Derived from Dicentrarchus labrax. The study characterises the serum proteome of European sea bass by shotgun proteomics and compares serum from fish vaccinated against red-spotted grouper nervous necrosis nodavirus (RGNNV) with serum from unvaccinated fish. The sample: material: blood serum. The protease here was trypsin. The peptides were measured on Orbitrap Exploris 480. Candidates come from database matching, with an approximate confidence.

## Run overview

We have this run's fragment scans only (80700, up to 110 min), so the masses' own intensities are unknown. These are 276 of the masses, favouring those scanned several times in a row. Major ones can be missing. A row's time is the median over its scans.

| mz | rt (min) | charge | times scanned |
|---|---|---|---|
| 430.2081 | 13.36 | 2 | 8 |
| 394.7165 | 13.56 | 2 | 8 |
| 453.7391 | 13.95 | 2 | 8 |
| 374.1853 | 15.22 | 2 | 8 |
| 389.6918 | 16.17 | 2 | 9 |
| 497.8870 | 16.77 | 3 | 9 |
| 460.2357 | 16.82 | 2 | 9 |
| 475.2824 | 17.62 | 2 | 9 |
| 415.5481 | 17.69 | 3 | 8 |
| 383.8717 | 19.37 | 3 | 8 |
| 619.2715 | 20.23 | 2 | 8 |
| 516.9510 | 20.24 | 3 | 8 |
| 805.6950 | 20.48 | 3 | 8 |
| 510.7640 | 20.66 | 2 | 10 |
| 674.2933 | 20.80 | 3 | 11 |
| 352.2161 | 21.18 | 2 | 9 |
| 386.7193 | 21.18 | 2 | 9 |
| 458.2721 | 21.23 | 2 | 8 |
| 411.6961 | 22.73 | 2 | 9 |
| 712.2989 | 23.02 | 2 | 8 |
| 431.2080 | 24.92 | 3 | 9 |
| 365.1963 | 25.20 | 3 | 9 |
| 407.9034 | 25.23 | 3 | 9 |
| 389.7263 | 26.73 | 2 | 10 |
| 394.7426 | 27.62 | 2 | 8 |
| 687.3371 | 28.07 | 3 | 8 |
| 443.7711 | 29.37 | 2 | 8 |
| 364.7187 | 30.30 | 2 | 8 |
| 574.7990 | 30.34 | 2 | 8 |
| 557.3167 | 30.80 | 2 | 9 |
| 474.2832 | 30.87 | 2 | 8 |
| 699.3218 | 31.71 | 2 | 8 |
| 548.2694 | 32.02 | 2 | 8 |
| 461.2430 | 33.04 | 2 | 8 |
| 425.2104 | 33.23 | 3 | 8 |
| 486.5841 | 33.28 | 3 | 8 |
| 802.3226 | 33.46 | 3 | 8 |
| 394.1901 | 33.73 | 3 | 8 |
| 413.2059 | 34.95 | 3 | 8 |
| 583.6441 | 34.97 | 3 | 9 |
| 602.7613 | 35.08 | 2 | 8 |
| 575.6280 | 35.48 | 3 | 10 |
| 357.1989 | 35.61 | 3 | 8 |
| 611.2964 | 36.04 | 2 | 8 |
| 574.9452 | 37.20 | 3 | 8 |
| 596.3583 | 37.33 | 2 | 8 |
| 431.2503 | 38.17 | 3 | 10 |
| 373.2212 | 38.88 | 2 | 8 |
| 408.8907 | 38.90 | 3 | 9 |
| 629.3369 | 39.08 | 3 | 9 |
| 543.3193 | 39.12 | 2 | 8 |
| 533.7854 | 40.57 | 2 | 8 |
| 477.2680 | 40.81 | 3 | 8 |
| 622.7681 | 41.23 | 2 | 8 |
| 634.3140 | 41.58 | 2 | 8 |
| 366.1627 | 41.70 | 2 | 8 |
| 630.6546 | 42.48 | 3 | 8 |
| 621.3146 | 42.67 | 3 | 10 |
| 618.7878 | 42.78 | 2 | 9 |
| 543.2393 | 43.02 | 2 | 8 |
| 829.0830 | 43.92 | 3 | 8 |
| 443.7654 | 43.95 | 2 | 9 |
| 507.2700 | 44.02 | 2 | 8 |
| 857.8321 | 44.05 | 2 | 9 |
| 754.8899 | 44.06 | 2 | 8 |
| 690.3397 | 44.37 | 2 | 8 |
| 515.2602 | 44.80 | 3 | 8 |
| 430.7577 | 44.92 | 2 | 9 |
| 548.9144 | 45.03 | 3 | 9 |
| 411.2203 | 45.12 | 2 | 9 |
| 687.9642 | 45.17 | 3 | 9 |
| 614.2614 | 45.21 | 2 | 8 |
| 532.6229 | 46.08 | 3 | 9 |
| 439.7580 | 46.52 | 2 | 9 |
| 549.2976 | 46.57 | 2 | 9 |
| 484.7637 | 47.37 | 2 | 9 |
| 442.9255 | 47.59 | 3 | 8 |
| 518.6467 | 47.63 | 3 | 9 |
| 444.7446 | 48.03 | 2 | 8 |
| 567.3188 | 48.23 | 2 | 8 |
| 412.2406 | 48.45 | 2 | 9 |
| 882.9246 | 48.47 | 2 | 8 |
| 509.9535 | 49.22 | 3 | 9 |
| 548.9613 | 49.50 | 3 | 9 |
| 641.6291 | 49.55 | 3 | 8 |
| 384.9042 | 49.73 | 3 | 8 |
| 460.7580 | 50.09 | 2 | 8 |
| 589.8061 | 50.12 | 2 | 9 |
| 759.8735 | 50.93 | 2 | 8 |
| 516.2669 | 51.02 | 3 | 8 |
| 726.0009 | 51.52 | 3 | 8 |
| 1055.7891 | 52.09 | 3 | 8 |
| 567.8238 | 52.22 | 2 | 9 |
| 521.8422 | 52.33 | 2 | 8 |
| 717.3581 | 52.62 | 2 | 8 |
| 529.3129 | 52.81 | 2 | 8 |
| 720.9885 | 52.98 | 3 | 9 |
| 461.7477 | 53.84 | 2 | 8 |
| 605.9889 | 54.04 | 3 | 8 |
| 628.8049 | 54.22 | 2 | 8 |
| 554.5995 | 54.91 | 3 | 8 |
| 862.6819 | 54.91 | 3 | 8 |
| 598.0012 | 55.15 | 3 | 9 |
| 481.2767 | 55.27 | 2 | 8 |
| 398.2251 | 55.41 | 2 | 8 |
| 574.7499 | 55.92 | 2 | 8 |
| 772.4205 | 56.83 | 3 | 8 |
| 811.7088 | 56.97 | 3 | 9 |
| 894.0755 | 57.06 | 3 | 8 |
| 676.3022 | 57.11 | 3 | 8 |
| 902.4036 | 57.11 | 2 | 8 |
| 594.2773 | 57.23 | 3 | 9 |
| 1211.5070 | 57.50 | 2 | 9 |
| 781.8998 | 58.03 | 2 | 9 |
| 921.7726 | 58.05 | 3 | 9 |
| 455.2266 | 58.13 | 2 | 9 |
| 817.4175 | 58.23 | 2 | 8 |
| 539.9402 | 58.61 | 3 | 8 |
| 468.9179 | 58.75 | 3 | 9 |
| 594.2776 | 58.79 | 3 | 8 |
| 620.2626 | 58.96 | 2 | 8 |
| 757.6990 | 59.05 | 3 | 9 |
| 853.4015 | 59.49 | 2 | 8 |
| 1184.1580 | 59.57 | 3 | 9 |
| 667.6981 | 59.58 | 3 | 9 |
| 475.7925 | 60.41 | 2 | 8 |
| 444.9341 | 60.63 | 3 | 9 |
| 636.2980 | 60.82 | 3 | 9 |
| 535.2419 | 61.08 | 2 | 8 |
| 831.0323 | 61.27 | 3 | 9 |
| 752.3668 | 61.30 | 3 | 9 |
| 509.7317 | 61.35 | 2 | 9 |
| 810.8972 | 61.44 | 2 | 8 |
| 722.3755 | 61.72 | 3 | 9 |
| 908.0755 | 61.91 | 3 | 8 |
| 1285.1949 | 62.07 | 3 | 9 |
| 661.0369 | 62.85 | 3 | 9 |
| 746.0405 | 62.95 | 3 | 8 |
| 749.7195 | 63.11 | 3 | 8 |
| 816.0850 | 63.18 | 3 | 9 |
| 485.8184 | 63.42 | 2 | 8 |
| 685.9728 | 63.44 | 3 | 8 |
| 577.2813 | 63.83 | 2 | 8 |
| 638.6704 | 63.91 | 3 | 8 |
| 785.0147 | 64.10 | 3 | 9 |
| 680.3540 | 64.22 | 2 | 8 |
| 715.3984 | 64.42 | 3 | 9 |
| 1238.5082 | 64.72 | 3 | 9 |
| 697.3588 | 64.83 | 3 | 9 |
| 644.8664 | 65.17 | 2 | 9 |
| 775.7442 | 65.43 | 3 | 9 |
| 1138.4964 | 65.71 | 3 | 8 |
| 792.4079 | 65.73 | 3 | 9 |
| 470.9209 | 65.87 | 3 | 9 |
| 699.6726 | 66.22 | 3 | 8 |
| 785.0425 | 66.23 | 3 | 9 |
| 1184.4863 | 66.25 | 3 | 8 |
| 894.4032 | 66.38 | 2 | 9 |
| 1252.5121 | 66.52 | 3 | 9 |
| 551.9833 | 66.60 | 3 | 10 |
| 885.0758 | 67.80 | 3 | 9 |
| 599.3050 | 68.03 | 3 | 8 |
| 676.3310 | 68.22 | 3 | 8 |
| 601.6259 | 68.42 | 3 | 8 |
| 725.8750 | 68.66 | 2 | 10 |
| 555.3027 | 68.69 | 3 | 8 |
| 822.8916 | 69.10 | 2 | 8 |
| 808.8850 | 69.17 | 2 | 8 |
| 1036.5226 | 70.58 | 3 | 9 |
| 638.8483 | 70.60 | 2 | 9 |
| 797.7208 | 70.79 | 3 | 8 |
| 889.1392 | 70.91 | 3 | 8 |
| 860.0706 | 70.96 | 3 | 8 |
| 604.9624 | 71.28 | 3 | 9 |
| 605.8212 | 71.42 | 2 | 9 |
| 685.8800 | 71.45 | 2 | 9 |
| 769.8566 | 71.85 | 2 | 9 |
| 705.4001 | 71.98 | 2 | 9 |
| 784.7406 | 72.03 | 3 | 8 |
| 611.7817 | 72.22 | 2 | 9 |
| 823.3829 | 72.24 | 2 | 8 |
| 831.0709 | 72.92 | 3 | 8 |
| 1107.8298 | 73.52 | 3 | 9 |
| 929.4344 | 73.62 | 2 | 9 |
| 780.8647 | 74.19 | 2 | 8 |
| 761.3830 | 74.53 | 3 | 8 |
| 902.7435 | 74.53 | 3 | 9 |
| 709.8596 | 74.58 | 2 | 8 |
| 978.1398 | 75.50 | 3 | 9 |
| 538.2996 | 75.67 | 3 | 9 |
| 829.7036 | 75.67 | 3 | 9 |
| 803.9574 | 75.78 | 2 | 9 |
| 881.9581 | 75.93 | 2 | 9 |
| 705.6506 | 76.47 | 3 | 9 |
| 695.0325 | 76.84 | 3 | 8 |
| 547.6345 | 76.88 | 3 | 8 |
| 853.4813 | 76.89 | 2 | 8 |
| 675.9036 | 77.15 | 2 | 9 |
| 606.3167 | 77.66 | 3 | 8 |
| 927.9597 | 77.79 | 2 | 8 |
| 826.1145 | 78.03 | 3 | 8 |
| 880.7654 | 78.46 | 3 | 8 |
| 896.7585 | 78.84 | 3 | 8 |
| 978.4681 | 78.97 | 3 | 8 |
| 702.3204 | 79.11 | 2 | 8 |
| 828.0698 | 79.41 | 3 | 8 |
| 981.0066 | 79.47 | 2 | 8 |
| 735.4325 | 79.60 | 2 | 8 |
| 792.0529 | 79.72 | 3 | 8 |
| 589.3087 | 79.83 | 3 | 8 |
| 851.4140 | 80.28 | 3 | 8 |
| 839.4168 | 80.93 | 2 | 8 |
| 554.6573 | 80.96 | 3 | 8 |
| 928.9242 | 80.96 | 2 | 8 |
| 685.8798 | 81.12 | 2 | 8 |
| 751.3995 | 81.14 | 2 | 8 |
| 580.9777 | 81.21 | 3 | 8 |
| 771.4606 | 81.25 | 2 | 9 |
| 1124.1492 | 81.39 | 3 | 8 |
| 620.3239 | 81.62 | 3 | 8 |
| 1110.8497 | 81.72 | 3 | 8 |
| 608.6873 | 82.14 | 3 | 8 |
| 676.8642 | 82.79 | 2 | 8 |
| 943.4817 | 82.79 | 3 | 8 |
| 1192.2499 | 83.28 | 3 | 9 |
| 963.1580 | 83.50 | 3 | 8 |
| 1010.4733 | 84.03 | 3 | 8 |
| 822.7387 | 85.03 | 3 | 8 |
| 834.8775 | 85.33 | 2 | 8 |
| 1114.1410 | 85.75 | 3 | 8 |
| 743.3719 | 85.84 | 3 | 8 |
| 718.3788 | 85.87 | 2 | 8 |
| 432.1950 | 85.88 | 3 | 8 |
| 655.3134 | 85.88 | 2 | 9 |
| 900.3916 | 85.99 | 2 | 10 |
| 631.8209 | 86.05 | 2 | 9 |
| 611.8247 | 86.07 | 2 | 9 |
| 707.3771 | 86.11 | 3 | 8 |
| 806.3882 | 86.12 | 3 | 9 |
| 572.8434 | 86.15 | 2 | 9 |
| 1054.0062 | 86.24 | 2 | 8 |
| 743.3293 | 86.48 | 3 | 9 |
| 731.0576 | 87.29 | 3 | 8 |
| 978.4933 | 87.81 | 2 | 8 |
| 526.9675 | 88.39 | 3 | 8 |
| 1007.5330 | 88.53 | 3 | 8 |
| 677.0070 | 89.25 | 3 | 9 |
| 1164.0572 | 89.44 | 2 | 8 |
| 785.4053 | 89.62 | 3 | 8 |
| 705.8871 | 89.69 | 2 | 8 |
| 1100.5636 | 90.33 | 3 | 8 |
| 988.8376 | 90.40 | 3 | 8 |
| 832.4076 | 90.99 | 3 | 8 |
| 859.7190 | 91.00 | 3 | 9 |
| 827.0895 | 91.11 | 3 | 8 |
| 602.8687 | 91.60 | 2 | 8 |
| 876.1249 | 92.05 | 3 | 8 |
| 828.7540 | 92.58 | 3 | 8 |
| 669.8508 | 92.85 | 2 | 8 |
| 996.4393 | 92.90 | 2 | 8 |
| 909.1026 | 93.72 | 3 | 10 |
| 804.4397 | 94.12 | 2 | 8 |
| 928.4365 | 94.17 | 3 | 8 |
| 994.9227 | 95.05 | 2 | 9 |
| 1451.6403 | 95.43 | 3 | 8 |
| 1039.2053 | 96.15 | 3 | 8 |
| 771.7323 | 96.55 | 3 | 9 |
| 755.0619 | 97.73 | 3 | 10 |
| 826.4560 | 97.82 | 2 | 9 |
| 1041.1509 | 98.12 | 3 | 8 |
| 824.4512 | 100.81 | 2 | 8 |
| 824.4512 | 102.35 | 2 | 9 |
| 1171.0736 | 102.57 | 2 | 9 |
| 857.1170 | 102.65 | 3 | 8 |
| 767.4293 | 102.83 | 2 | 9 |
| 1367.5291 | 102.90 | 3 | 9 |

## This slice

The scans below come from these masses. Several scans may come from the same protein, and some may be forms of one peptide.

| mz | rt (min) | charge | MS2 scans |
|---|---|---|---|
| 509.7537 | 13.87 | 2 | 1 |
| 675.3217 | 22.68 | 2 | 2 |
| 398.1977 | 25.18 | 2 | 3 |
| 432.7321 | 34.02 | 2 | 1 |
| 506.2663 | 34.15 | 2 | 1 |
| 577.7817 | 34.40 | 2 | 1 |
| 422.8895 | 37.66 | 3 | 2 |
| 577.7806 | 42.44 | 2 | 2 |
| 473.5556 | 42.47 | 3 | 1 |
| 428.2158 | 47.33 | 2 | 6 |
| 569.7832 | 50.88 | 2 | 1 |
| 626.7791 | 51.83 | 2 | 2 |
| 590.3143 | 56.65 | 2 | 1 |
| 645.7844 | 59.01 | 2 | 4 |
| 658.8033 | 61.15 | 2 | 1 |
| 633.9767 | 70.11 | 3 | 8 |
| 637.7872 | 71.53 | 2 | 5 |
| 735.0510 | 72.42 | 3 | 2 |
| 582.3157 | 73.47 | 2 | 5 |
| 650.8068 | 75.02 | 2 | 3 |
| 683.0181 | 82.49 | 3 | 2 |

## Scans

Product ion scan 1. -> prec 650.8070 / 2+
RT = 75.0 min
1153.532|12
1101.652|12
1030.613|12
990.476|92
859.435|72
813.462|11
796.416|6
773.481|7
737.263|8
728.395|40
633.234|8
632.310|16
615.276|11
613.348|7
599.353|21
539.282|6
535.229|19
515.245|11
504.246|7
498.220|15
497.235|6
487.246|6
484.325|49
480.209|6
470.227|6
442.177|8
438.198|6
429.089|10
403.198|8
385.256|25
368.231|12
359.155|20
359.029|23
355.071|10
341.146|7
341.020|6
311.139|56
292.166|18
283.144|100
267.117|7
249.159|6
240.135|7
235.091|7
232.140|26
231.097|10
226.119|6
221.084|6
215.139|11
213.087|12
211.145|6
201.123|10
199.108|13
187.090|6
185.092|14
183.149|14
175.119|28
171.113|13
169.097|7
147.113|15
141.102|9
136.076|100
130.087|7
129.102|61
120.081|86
Annotated peaks: immonium Y (136.076), a2 (283.144), y8 (990.476), immonium F (120.081), y7 (859.435), b2 (311.139), y4 (484.325), y6 (728.395), y1 (175.119), y3 (385.256), y5 (599.353), PL-CO internal (183.149), y9 (1153.532), y3-NH3 (368.231), b3 (442.177), PL internal (211.145)
Candidate peptides:
* FYMMEDVPLR (confident)
From: Serpin peptidase inhibitor, clade A (alpha-1 antiproteinase, antitrypsin), member 10b (serpina10b, A0A8C4EM21)

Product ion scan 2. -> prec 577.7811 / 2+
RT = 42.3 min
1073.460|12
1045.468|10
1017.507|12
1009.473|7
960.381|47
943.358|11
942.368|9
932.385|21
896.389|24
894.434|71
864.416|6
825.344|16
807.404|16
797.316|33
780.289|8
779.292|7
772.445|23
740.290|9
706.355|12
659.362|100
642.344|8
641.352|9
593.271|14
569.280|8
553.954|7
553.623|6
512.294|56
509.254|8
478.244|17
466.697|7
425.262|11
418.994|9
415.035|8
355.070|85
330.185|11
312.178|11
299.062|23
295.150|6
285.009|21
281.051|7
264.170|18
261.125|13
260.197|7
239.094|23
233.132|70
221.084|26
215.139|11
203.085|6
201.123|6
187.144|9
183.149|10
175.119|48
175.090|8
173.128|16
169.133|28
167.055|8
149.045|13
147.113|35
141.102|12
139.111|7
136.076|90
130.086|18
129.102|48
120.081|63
Annotated peaks: y8 (894.434), a2 (233.132), y1 (175.119), y4 (478.244), y7 (807.404), y5 (593.271), b2 (261.125), y6 (706.355)
Candidate peptides:
* M[Oxidation]ISTLDAMTR (confident)
From: Serpin peptidase inhibitor, clade A (alpha-1 antiproteinase, antitrypsin), member 10b (serpina10b, A0A8C4EM21)

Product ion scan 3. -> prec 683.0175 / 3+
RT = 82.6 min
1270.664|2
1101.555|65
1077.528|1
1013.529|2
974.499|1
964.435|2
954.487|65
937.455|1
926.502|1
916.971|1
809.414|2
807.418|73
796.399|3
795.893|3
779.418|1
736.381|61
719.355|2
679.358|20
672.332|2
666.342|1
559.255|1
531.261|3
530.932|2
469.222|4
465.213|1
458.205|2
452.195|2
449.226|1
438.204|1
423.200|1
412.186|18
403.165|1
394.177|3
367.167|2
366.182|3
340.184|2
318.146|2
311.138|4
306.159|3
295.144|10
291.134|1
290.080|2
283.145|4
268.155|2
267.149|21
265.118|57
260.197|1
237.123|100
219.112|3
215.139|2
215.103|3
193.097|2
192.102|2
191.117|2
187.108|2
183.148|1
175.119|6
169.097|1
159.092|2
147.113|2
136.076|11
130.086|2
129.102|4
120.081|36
Annotated peaks: immonium F (120.081), immonium Y (136.076), y1-H2O (129.102), b2 (215.103), y1 (147.113), y8 (1013.529), y1-NH3 (130.086), y11 (1270.664), a2 (187.108), y17++ (974.499), y7 (926.502), y5 (666.342), y16++ (916.971), y6 (779.418), y2 (260.197)
Candidate peptides:
* VDFADTKGSISFINEYIK (probable)
From: Serpin peptidase inhibitor, clade A (alpha-1 antiproteinase, antitrypsin), member 10b (serpina10b, A0A8C4EM21)
Likely interfering peptide: TYFFAGPIYMR (2+), giving y1 (175.119), b2 (265.118), y2 (306.159), b3 (412.186), y3 (469.222), b4 (559.255), y5 (679.358), y6 (736.381), y7 (807.418), y8 (954.487), y9 (1101.555)

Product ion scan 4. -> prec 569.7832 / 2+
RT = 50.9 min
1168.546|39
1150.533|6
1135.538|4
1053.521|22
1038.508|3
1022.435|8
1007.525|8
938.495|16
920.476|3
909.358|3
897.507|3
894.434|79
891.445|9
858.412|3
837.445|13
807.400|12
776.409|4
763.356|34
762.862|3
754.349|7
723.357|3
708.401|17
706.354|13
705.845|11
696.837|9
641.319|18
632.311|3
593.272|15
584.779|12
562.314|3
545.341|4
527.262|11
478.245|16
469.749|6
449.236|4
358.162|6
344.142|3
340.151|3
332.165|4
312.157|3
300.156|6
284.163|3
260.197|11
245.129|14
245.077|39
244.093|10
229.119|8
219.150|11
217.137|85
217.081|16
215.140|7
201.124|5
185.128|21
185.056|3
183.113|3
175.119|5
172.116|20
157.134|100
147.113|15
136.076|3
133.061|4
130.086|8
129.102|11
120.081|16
Compared with scan 2, the neutral mass is about 16.00 Da lighter. Shared peaks include scan 2's y1, y4, y5, y6, y7 and y8. Moved by the same mass: scan 2's b2 to 245.129.
Annotated peaks: a2 (217.137), y8 (894.434), y4 (478.245), y5 (593.272), b2 (245.129), y6 (706.354), y7 (807.400), y9 (1007.525), y1 (175.119), b3 (332.165)
Candidate peptides:
* MISTLDAMTR (confident)
From: Serpin peptidase inhibitor, clade A (alpha-1 antiproteinase, antitrypsin), member 10b (serpina10b, A0A8C4EM21)
Likely interfering peptide: ALDQLDDTEYRELK (3+), giving y1 (147.113), b2 (185.128), y2 (260.197), b3 (300.156), y4 (545.341), y5 (708.401), y6 (837.445), y7 (938.495), y8 (1053.521), y9 (1168.546)

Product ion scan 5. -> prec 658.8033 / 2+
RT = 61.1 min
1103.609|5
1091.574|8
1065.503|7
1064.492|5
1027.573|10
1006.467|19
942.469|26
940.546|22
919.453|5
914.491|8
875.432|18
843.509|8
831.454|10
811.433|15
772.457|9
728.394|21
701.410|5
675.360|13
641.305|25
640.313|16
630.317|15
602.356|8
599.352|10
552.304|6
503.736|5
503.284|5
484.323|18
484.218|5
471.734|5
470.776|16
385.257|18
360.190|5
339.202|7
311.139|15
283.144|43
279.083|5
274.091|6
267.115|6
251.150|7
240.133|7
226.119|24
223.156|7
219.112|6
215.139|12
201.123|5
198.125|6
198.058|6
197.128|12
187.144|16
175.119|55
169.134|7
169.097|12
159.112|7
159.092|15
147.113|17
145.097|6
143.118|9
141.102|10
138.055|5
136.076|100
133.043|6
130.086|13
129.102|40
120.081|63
Against scan 1, this peptide measures about 15.99 Da heavier. Recurring here: that scan's b2, y1, y3, y4, y5 and y6. Shifted by that mass: scan 1's y7 to 875.432, y8 to 1006.467.
Annotated peaks: immonium Y (136.076), immonium F (120.081), y1 (175.119), a2 (283.144), y8-CH4SO (942.469), y6 (728.394), y8 (1006.467), y3 (385.257), y4 (484.323), y7 (875.432), b2 (311.139), y7-CH4SO (811.433), VP internal (197.128), y5 (599.352), VP-CO internal (169.134), MM[Oxidation] internal (279.083), y8++ (503.736)
Candidate peptides:
* FYMM[Oxidation]EDVPLR (confident)
From: Serpin peptidase inhibitor, clade A (alpha-1 antiproteinase, antitrypsin), member 10b (serpina10b, A0A8C4EM21)
Likely interfering peptide: LTYPAAVVLNEK (2+), giving y1 (147.113), b2 (215.139), y4 (503.284), y7 (772.457), y9 (940.546), y10 (1103.609)

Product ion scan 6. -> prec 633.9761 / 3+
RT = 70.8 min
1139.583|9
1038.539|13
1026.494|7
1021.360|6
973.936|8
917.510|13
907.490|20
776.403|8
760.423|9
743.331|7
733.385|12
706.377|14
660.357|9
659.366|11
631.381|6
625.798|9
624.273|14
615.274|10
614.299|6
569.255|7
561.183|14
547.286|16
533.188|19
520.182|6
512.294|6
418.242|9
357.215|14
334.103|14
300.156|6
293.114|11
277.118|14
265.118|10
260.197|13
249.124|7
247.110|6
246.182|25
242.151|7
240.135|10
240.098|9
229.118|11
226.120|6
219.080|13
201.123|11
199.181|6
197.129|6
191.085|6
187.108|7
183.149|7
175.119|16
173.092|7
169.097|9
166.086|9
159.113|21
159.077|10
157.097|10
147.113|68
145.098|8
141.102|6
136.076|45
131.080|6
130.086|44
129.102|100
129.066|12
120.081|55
Annotated peaks: y1-H2O (129.102), y1 (147.113), immonium F (120.081), y1-NH3 (130.086), y7 (907.490), y8 (1038.539), b5-NH3 (615.274), y6 (760.423), b2-NH3 (240.098), y9 (1139.583), b6-H2O (743.331), b5-H2O (614.299), y5 (631.381)
Candidate peptides:
* QQFEVETMFEDQIKK (probable)
From: Serpin peptidase inhibitor, clade A (alpha-1 antiproteinase, antitrypsin), member 10b (serpina10b, A0A8C4EM21)

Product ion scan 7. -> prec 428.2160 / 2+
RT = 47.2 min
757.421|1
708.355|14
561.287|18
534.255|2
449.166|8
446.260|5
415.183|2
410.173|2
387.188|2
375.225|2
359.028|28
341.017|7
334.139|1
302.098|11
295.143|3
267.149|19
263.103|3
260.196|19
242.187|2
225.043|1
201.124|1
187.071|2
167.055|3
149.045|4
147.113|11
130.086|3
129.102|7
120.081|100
Annotated peaks: immonium F (120.081), y2 (260.196), a2 (267.149), y5 (561.287), y6 (708.355), y1 (147.113), DAD internal (302.098), FDAD internal (449.166), y1-H2O (129.102), y4 (446.260), y1-NH3 (130.086), FD internal (263.103), b2 (295.143), y3 (375.225), DA internal (187.071), y2-H2O (242.187), DADI internal (415.183), b3 (410.173), FDA internal (334.139)
Candidate peptides:
* FFDADIK (confident)
From: Serpin peptidase inhibitor, clade A (alpha-1 antiproteinase, antitrypsin), member 10b (serpina10b, A0A8C4EM21)

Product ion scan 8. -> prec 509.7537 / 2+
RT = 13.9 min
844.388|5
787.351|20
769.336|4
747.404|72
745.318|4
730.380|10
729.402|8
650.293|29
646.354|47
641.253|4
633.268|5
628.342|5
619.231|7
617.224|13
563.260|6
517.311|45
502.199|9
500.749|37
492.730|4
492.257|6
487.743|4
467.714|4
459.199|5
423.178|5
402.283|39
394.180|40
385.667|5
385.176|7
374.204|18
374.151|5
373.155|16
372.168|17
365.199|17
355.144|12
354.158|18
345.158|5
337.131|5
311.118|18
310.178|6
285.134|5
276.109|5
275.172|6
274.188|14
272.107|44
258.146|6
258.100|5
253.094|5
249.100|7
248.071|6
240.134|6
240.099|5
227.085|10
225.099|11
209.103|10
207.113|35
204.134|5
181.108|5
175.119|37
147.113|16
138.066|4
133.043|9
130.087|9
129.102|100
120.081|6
Annotated peaks: y6 (747.404), y5 (646.354), y4 (517.311), b2 (272.107), y3 (402.283), y1 (175.119), precursor-H2O++ (500.749), y6++ (374.204), y6-H2O++ (365.199), b3 (373.155), y2 (274.188), b5 (617.224), b3-H2O (355.144), y6-NH3 (730.380), b4 (502.199), y5-H2O (628.342), b7 (844.388), a3 (345.158), b6 (745.318)
Candidate peptides:
* C[Pyro-carbamidomethyl]KTEDKVR (likely)
From: Serpin peptidase inhibitor, clade A (alpha-1 antiproteinase, antitrypsin), member 10b (serpina10b, A0A8C4EM21), if the peptide is right

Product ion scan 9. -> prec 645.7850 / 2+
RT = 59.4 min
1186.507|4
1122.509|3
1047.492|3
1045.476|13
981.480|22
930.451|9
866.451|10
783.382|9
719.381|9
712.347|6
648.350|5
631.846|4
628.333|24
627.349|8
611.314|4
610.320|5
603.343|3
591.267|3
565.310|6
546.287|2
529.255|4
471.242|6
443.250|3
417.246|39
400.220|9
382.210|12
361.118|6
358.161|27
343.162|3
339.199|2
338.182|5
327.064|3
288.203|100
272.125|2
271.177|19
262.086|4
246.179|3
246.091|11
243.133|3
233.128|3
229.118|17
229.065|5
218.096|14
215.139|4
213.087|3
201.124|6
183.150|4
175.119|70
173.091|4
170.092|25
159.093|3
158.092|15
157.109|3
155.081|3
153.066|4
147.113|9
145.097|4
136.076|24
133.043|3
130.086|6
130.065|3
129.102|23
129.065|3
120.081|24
Annotated peaks: y1 (175.119), immonium Y (136.076), immonium F (120.081), y8-CH4SO (981.480), y1-NH3 (158.092), a2 (218.096), y8 (1045.476), b2 (246.091), y7-CH4SO (866.451), y6 (783.382), y7 (930.451), y6-CH4SO (719.381), b3 (361.118), y4 (565.310), y5 (712.347), y2 (338.182), y5-CH4SO (648.350), b2-NH3 (229.065), y1-H2O (157.109)
Candidate peptides:
* NMDFAM[Oxidation]NLYR (confident)
From: Serpin peptidase inhibitor, clade A (alpha-1 antiproteinase, antitrypsin), member 10b (serpina10b, A0A8C4EM21)

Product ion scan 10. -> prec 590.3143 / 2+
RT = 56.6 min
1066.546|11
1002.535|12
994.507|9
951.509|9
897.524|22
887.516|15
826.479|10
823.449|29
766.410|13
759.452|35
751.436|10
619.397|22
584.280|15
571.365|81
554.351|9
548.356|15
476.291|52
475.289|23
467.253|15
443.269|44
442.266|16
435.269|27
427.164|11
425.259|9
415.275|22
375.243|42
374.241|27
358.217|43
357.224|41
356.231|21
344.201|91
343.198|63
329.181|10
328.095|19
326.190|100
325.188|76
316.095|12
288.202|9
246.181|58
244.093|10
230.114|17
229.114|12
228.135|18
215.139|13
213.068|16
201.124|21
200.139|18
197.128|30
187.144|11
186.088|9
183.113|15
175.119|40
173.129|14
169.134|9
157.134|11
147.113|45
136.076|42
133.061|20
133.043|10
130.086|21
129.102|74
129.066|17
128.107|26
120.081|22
Annotated peaks: y1 (175.119), y7-CH4SO (759.452), y7 (823.449), y3 (435.269), immonium F (120.081), y5 (619.397), a2 (201.124), y4 (548.356), y8-CH4SO (887.516), y9-CH4SO (1002.535), b2 (229.114), y9 (1066.546), a3 (329.181), y2 (288.202), y8 (951.509)
Candidate peptides:
* LDQGM[Oxidation]ALFIR (probable)
From: Serpin peptidase inhibitor, clade A (alpha-1 antiproteinase, antitrypsin), member 10b (serpina10b, A0A8C4EM21)

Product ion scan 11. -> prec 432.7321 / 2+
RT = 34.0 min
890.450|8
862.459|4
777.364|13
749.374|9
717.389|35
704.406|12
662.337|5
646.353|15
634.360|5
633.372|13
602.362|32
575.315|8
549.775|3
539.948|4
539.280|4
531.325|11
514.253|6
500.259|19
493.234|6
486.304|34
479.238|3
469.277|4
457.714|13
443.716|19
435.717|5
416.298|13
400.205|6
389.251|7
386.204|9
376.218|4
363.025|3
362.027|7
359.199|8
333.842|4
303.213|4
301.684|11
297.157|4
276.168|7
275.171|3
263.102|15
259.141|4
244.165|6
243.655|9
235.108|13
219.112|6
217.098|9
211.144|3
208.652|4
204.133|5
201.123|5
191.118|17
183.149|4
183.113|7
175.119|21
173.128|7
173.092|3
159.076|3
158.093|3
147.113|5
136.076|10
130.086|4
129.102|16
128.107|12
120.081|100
Annotated peaks: immonium F (120.081), y6 (717.389), y5 (602.362), y1 (175.119), b2 (263.102), a2 (235.108), y3 (416.298), y5++ (301.684), y4 (531.325), y6++ (359.199), y2 (303.213), y1-NH3 (158.093)
Candidate peptides:
* FDADIKR (confident)
From: Serpin peptidase inhibitor, clade A (alpha-1 antiproteinase, antitrypsin), member 10b (serpina10b, A0A8C4EM21)

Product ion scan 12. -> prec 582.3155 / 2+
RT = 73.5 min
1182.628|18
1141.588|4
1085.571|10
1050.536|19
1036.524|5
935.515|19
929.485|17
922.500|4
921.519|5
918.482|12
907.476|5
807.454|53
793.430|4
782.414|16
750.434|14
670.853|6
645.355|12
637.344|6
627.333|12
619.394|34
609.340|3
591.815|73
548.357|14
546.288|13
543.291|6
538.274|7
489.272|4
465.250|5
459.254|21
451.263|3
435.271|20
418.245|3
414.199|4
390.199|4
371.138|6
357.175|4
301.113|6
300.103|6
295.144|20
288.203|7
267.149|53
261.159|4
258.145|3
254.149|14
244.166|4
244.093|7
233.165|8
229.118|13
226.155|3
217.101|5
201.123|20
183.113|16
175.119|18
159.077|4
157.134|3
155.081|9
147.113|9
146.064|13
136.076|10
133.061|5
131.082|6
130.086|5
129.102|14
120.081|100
Compared with scan 10, this peptide measures about 16.00 Da lighter. Shared peaks include scan 10's b2, y1, y2, y3, y4 and y5. Shifted by that mass: scan 10's y7 to 807.454, y8 to 935.515, y9 to 1050.536.
Annotated peaks: immonium F (120.081), y7 (807.454), y5 (619.394), y3 (435.271), a2 (201.123), y8 (935.515), y9 (1050.536), y1 (175.119), y6 (750.434), y4 (548.357), b2 (229.118), y8-NH3 (918.482), LF-CO internal (233.165), DQ internal (244.093), y2 (288.203), DQG internal (301.113), LF internal (261.159), b4 (414.199), b3 (357.175), y3-NH3 (418.245)
Candidate peptides:
* LDQGMALFIR (confident)
From: Serpin peptidase inhibitor, clade A (alpha-1 antiproteinase, antitrypsin), member 10b (serpina10b, A0A8C4EM21)
Likely interfering peptide: FFISAPGVFHVGVNEK (3+), giving y1 (147.113), b2 (295.144), y3 (390.199), y5 (546.288), y6 (645.355), y7 (782.414), y8 (929.485), y10 (1085.571), y11 (1182.628)

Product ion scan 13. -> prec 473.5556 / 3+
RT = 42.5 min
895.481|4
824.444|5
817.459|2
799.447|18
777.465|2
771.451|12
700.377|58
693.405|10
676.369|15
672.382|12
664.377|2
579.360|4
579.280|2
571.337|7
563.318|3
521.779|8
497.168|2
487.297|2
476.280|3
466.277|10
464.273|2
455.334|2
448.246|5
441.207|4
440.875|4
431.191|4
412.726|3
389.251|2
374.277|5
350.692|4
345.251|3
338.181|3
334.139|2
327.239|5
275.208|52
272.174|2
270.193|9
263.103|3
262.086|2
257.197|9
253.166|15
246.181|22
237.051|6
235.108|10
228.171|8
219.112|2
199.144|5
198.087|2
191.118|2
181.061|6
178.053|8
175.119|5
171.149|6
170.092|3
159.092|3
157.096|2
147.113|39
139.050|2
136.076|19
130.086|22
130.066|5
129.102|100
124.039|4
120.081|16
Annotated peaks: y1-H2O (129.102), y1 (147.113), y1-NH3 (130.086), immonium Y (136.076), immonium F (120.081), y5 (693.405), y3 (466.277), y8++ (521.779), y6 (824.444), y7++ (448.246), y4 (579.360), y7 (895.481), y6++ (412.726), b2-CH4SO (198.087), DFA internal (334.139), b2 (262.086)
Candidate peptides:
* NM[Oxidation]DFAMNLYRK (confident)
From: Serpin peptidase inhibitor, clade A (alpha-1 antiproteinase, antitrypsin), member 10b (serpina10b, A0A8C4EM21)

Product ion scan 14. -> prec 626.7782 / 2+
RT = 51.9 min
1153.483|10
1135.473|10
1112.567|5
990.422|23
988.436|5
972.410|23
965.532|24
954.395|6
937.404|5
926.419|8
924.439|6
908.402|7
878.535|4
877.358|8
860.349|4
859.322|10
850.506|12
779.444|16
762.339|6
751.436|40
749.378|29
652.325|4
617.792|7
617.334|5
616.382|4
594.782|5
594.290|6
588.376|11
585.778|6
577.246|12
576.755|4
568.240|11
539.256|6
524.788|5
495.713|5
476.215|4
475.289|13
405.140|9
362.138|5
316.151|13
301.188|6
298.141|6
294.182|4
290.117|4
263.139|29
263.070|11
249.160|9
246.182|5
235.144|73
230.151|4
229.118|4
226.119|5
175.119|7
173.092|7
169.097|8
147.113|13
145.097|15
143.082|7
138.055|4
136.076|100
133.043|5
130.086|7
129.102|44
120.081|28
Annotated peaks: none
Candidate peptides: none found

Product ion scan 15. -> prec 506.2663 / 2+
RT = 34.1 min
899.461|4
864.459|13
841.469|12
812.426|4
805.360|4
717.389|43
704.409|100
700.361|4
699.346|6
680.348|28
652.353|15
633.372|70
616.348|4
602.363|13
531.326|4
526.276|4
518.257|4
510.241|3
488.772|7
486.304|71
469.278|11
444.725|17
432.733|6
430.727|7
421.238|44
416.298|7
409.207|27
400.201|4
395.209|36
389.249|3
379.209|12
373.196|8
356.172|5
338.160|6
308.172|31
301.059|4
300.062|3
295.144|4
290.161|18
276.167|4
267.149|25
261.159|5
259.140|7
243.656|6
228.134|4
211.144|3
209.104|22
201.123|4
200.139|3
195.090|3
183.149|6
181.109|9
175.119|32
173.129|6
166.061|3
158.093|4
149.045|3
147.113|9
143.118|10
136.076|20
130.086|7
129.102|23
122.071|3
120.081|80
Relative to scan 11, the neutral mass is about 147.07 Da heavier. The peaks in common include scan 11's y1, y3, y4, y5 and y6. Shifted by that mass, divided by the ion's charge: scan 11's y6++ to 432.733 (y7++ here).
Annotated peaks: immonium F (120.081), y6 (717.389), y1 (175.119), a2 (267.149), y7 (864.459), y5 (602.363), y3 (416.298), y7++ (432.733), y4 (531.326), y1-NH3 (158.093), y6-NH3 (700.361), b2 (295.144)
Candidate peptides:
* FFDADIKR (confident)
From: Serpin peptidase inhibitor, clade A (alpha-1 antiproteinase, antitrypsin), member 10b (serpina10b, A0A8C4EM21)

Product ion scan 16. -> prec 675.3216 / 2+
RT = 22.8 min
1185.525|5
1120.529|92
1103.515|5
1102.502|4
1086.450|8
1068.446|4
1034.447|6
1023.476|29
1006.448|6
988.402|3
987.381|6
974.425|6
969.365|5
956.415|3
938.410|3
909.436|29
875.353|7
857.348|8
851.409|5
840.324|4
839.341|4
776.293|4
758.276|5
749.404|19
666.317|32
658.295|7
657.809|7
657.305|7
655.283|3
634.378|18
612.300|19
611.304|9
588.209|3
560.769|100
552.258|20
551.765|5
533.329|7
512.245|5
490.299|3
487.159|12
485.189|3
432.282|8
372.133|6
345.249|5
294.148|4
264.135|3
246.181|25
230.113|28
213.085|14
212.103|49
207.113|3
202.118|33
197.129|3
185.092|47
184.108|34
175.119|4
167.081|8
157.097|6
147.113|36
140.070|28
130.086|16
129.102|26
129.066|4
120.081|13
Annotated peaks: y10++ (560.769), y10 (1120.529), b2-H2O (212.103), y1 (147.113), a2 (202.118), precursor-H2O++ (666.317), y9 (1023.476), y8 (909.436), b2 (230.113), y1-H2O (129.102), y2 (246.181), y10-NH3++ (552.258), y7 (749.404), y6 (634.378), y1-NH3 (130.086), b2-NH3 (213.085), PNC[Carbamidomethyl]D internal (487.159), y4 (432.282), b10-H2O (1086.450), y5 (533.329), y9-NH3 (1006.448), PNC[Carbamidomethyl] internal (372.133), b9-H2O (987.381), b11-H2O (1185.525), y3 (345.249), y10-H2O++ (551.765), y9++ (512.245), PNC[Carbamidomethyl]DT internal (588.209)
Candidate peptides:
* QTPNC[Carbamidomethyl]DTTSVVK (likely)

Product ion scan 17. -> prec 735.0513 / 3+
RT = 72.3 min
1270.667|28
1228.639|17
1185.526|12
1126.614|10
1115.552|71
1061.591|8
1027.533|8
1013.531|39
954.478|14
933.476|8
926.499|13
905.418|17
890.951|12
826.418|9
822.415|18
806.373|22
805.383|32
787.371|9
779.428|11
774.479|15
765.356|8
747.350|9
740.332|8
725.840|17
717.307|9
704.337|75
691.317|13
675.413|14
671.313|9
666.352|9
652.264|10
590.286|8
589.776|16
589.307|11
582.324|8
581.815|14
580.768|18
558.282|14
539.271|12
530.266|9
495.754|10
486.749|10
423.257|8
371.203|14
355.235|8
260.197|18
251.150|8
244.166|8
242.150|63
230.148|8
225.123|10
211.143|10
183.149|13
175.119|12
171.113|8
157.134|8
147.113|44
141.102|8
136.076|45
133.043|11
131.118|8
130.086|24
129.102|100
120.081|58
Relative to scan 3, this peptide measures about 156.10 Da heavier. Recurring here: scan 3's y1, y2, y5, y6, y7, y8 and y11. Shifted by that mass: that scan's b2 to 371.203 (b3 here).
Annotated peaks: y1-H2O (129.102), b6 (704.337), b2-NH3++ (120.081), immonium Y (136.076), y1 (147.113), y8 (1013.531), b7 (805.383), y11 (1270.667), y1-NH3 (130.086), y2 (260.197), b3 (371.203), y7 (926.499), b10++ (539.271), b16++ (890.951), b5 (589.307), y6 (779.428), b9-H2O++ (486.749), b9++ (495.754), y9 (1126.614), b7-H2O (787.371), b15++ (826.418), b10-H2O++ (530.266), y5 (666.352), b8 (933.476), TK internal (230.148), y3 (423.257)
Candidate peptides:
* RVDFADTKGSISFINEYIK (confident)
From: Serpin peptidase inhibitor, clade A (alpha-1 antiproteinase, antitrypsin), member 10b (serpina10b, A0A8C4EM21)

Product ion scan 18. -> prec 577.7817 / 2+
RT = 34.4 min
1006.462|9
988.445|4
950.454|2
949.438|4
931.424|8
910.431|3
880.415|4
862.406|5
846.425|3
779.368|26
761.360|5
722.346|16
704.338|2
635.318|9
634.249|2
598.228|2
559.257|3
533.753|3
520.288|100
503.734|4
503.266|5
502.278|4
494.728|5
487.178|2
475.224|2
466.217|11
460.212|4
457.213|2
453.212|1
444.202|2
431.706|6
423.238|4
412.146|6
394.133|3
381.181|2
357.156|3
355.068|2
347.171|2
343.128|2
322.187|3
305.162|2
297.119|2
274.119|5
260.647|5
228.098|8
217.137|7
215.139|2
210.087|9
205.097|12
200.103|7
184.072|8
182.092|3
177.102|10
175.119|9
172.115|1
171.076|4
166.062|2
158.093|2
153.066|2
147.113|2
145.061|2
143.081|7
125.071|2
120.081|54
Against scan 4, this peptide measures about 16.00 Da heavier. Shared peaks include that scan's y1. Moved by the same mass: scan 4's y6 to 722.346, y8 to 910.431.
Annotated peaks: y6 (722.346), y1 (175.119), a2 (217.137), y8 (910.431), y1-NH3 (158.093), y6-H2O (704.338)
Candidate peptides:
* MISTLDAM[Oxidation]TR (probable)
From: Serpin peptidase inhibitor, clade A (alpha-1 antiproteinase, antitrypsin), member 10b (serpina10b, A0A8C4EM21)

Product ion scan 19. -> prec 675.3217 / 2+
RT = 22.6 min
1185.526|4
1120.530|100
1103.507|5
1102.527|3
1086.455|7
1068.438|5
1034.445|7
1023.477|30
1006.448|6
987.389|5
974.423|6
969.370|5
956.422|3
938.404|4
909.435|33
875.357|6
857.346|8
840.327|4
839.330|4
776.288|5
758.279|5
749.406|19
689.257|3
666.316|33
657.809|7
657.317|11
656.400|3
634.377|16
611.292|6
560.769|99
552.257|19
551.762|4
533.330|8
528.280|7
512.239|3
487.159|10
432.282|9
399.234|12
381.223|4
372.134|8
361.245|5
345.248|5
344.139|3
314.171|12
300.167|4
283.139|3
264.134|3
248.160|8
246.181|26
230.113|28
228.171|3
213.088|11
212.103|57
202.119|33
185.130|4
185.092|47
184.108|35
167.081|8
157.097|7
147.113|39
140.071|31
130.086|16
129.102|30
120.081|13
Annotated peaks: y10 (1120.530), y10++ (560.769), b2-H2O (212.103), y1 (147.113), a2 (202.119), y8 (909.435), precursor-H2O++ (666.316), y1-H2O (129.102), y9 (1023.477), b2 (230.113), y2 (246.181), y10-NH3++ (552.257), y7 (749.406), y6 (634.377), y1-NH3 (130.086), b2-NH3 (213.088), PNC[Carbamidomethyl]D internal (487.159), y4 (432.282), y5 (533.330), PNC[Carbamidomethyl] internal (372.134), b10-H2O (1086.455), y11++ (611.292), y9-NH3 (1006.448), b9-H2O (987.389), y10-NH3 (1103.507), y3 (345.248), b11-H2O (1185.526), y10-H2O++ (551.762), y2-H2O (228.171), PNC[Carbamidomethyl]DTT internal (689.257), y10-H2O (1102.527), y9++ (512.239)
Candidate peptides:
* QTPNC[Carbamidomethyl]DTTSVVK (likely)

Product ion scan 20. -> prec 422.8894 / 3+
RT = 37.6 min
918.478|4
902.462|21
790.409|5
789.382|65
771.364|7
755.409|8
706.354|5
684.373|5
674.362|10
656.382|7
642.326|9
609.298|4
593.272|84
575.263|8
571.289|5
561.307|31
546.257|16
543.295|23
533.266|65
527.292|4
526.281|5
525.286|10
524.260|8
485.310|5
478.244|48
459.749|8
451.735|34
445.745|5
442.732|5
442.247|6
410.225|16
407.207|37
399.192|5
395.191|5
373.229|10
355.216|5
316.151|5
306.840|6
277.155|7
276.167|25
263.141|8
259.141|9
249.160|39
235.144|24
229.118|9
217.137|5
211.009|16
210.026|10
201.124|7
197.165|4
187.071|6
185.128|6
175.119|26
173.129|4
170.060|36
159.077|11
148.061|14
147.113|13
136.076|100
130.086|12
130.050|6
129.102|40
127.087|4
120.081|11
Against scan 4, this peptide measures about 128.09 Da heavier. The peaks in common include scan 4's y1, y4, y5 and y6. Shifted by that mass: scan 4's b2 to 373.229 (b3 here).
Annotated peaks: y5 (593.272), y4 (478.244), y3 (407.207), b5 (561.307), y1 (175.119), y2 (276.167), b5-H2O (543.295), b3 (373.229), y2-NH3 (259.141), y5-H2O (575.263), b6-H2O (656.382), b4-H2O (442.247), y6 (706.354), b3-H2O (355.216)
Candidate peptides:
* KMISTLDAMTR (confident)
From: Serpin peptidase inhibitor, clade A (alpha-1 antiproteinase, antitrypsin), member 10b (serpina10b, A0A8C4EM21)

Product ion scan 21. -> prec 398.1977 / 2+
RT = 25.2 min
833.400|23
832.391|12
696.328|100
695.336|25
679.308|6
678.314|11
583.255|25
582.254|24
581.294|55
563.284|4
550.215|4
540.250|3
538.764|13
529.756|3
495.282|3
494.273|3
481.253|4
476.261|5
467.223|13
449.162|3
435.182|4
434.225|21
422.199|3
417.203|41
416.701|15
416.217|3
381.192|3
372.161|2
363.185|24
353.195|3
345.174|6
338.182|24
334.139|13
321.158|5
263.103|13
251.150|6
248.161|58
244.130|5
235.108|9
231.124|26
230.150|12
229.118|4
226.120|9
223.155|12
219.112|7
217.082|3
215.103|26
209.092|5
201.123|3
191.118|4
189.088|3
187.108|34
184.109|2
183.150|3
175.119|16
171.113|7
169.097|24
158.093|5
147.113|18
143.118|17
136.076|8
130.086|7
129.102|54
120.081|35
Annotated peaks: y6 (696.328), y2 (248.161), y5 (581.294), y1-H2O (129.102), y4-NH3 (417.203), immonium F (120.081), a2 (187.108), b2 (215.103), y3 (363.185), y4 (434.225), y1 (147.113), DFA internal (334.139), DF internal (263.103), y2-H2O (230.150), y6-H2O (678.314), DF-CO internal (235.108), FA internal (219.112), y1-NH3 (130.086), y3-H2O (345.174), y5-H2O (563.284), FA-CO internal (191.118), y4-H2O (416.217), DT internal (217.082), DT-CO internal (189.088)
Candidate peptides:
* VDFADTK (confident)
From: Serpin peptidase inhibitor, clade A (alpha-1 antiproteinase, antitrypsin), member 10b (serpina10b, A0A8C4EM21)

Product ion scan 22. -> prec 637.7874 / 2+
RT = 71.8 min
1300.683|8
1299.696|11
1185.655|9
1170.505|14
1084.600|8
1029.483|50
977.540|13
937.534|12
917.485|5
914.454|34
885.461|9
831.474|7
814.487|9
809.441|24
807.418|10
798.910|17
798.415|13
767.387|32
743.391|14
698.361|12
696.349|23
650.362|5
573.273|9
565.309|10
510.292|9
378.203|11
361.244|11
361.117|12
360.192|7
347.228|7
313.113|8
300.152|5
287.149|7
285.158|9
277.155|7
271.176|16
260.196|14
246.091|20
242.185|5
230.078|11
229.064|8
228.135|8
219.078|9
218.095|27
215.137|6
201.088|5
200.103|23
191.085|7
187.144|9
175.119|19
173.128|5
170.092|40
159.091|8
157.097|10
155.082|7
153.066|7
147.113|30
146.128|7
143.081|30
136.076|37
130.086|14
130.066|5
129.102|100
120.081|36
Relative to scan 9, the neutral mass is about 16.00 Da lighter. Shared peaks include that scan's b2, b3, y1 and y4. Shifted by that mass: that scan's y5 to 696.349, y6 to 767.387, y7 to 914.454, y8 to 1029.483.
Annotated peaks: y8 (1029.483), immonium Y (136.076), immonium F (120.081), y7 (914.454), y6 (767.387), a2 (218.095), y5 (696.349), b2 (246.091), y1 (175.119), b3 (361.117), y4 (565.309), b2-NH3 (229.064)
Candidate peptides:
* NMDFAMNLYR (confident)
From: Serpin peptidase inhibitor, clade A (alpha-1 antiproteinase, antitrypsin), member 10b (serpina10b, A0A8C4EM21)
Likely interfering peptide: AAGVQWNTFKGLEYSLK (3+), giving b2 (143.081), y1 (147.113), b3 (200.103), y2 (260.196), y3 (347.228), y4 (510.292), y7 (809.441), y8 (937.534), y9 (1084.600), y10 (1185.655), y11 (1299.696)

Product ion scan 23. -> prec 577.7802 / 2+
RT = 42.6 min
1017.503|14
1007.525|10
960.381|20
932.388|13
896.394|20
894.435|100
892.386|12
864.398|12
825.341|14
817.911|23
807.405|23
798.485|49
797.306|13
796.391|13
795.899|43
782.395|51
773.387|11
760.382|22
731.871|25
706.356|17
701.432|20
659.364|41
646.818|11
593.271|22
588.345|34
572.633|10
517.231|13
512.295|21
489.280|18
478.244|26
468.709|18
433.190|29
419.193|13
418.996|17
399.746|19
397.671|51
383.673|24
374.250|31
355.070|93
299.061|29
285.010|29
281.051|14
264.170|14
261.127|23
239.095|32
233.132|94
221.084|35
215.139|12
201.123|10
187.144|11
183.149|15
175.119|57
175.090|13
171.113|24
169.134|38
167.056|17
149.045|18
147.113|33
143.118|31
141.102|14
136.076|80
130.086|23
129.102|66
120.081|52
Same precursor as scan 2 and at about the same time. The peaks in common include that scan's b2, y1, y4, y5, y6, y7 and y8.
Annotated peaks: y8 (894.435), a2 (233.132), y1 (175.119), y4 (478.244), b2 (261.127), y7 (807.405), y5 (593.271), y6 (706.356), y9 (1007.525)
Candidate peptides:
* M[Oxidation]ISTLDAMTR (confident)
From: Serpin peptidase inhibitor, clade A (alpha-1 antiproteinase, antitrypsin), member 10b (serpina10b, A0A8C4EM21)

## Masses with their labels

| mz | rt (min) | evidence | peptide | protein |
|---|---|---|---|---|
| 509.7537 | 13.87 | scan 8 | C[Pyro-carbamidomethyl]KTEDKVR (uncertain) | serpina10b, if the peptide is right |
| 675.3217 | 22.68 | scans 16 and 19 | QTPNC[Carbamidomethyl]DTTSVVK (uncertain) | - |
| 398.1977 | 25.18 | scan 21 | VDFADTK | serpina10b |
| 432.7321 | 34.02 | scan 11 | FDADIKR | serpina10b |
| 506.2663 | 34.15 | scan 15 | FFDADIKR | serpina10b |
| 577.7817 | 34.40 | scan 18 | MISTLDAM[Oxidation]TR | serpina10b |
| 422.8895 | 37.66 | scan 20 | KMISTLDAMTR | serpina10b |
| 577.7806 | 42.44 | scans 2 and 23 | M[Oxidation]ISTLDAMTR | serpina10b |
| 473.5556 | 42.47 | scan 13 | NM[Oxidation]DFAMNLYRK | serpina10b |
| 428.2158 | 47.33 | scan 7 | FFDADIK | serpina10b |
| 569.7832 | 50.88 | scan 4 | MISTLDAMTR | serpina10b |
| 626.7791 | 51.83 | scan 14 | no label | - |
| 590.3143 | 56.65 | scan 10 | LDQGM[Oxidation]ALFIR | serpina10b |
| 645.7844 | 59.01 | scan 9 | NMDFAM[Oxidation]NLYR | serpina10b |
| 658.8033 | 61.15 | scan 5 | FYMM[Oxidation]EDVPLR | serpina10b |
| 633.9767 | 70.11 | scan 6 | QQFEVETMFEDQIKK | serpina10b |
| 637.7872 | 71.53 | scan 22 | NMDFAMNLYR | serpina10b |
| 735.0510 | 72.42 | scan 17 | RVDFADTKGSISFINEYIK | serpina10b |
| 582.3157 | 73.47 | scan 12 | LDQGMALFIR | serpina10b |
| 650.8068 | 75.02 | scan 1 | FYMMEDVPLR | serpina10b |
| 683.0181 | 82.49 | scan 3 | VDFADTKGSISFINEYIK | serpina10b |

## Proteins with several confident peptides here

- Scans 1, 2, 3, 4, 5, 6, 7, 9, 10, 11, 12, 13, 15, 17, 18, 20, 21, 22 and 23: 13 peptides of Serpin peptidase inhibitor, clade A (alpha-1 antiproteinase, antitrypsin), member 10b (serpina10b, A0A8C4EM21). These scans cover residues 63-73, 145-195, 204-214 and 260-269 of its 428 residues. Scan 8 may belong here too.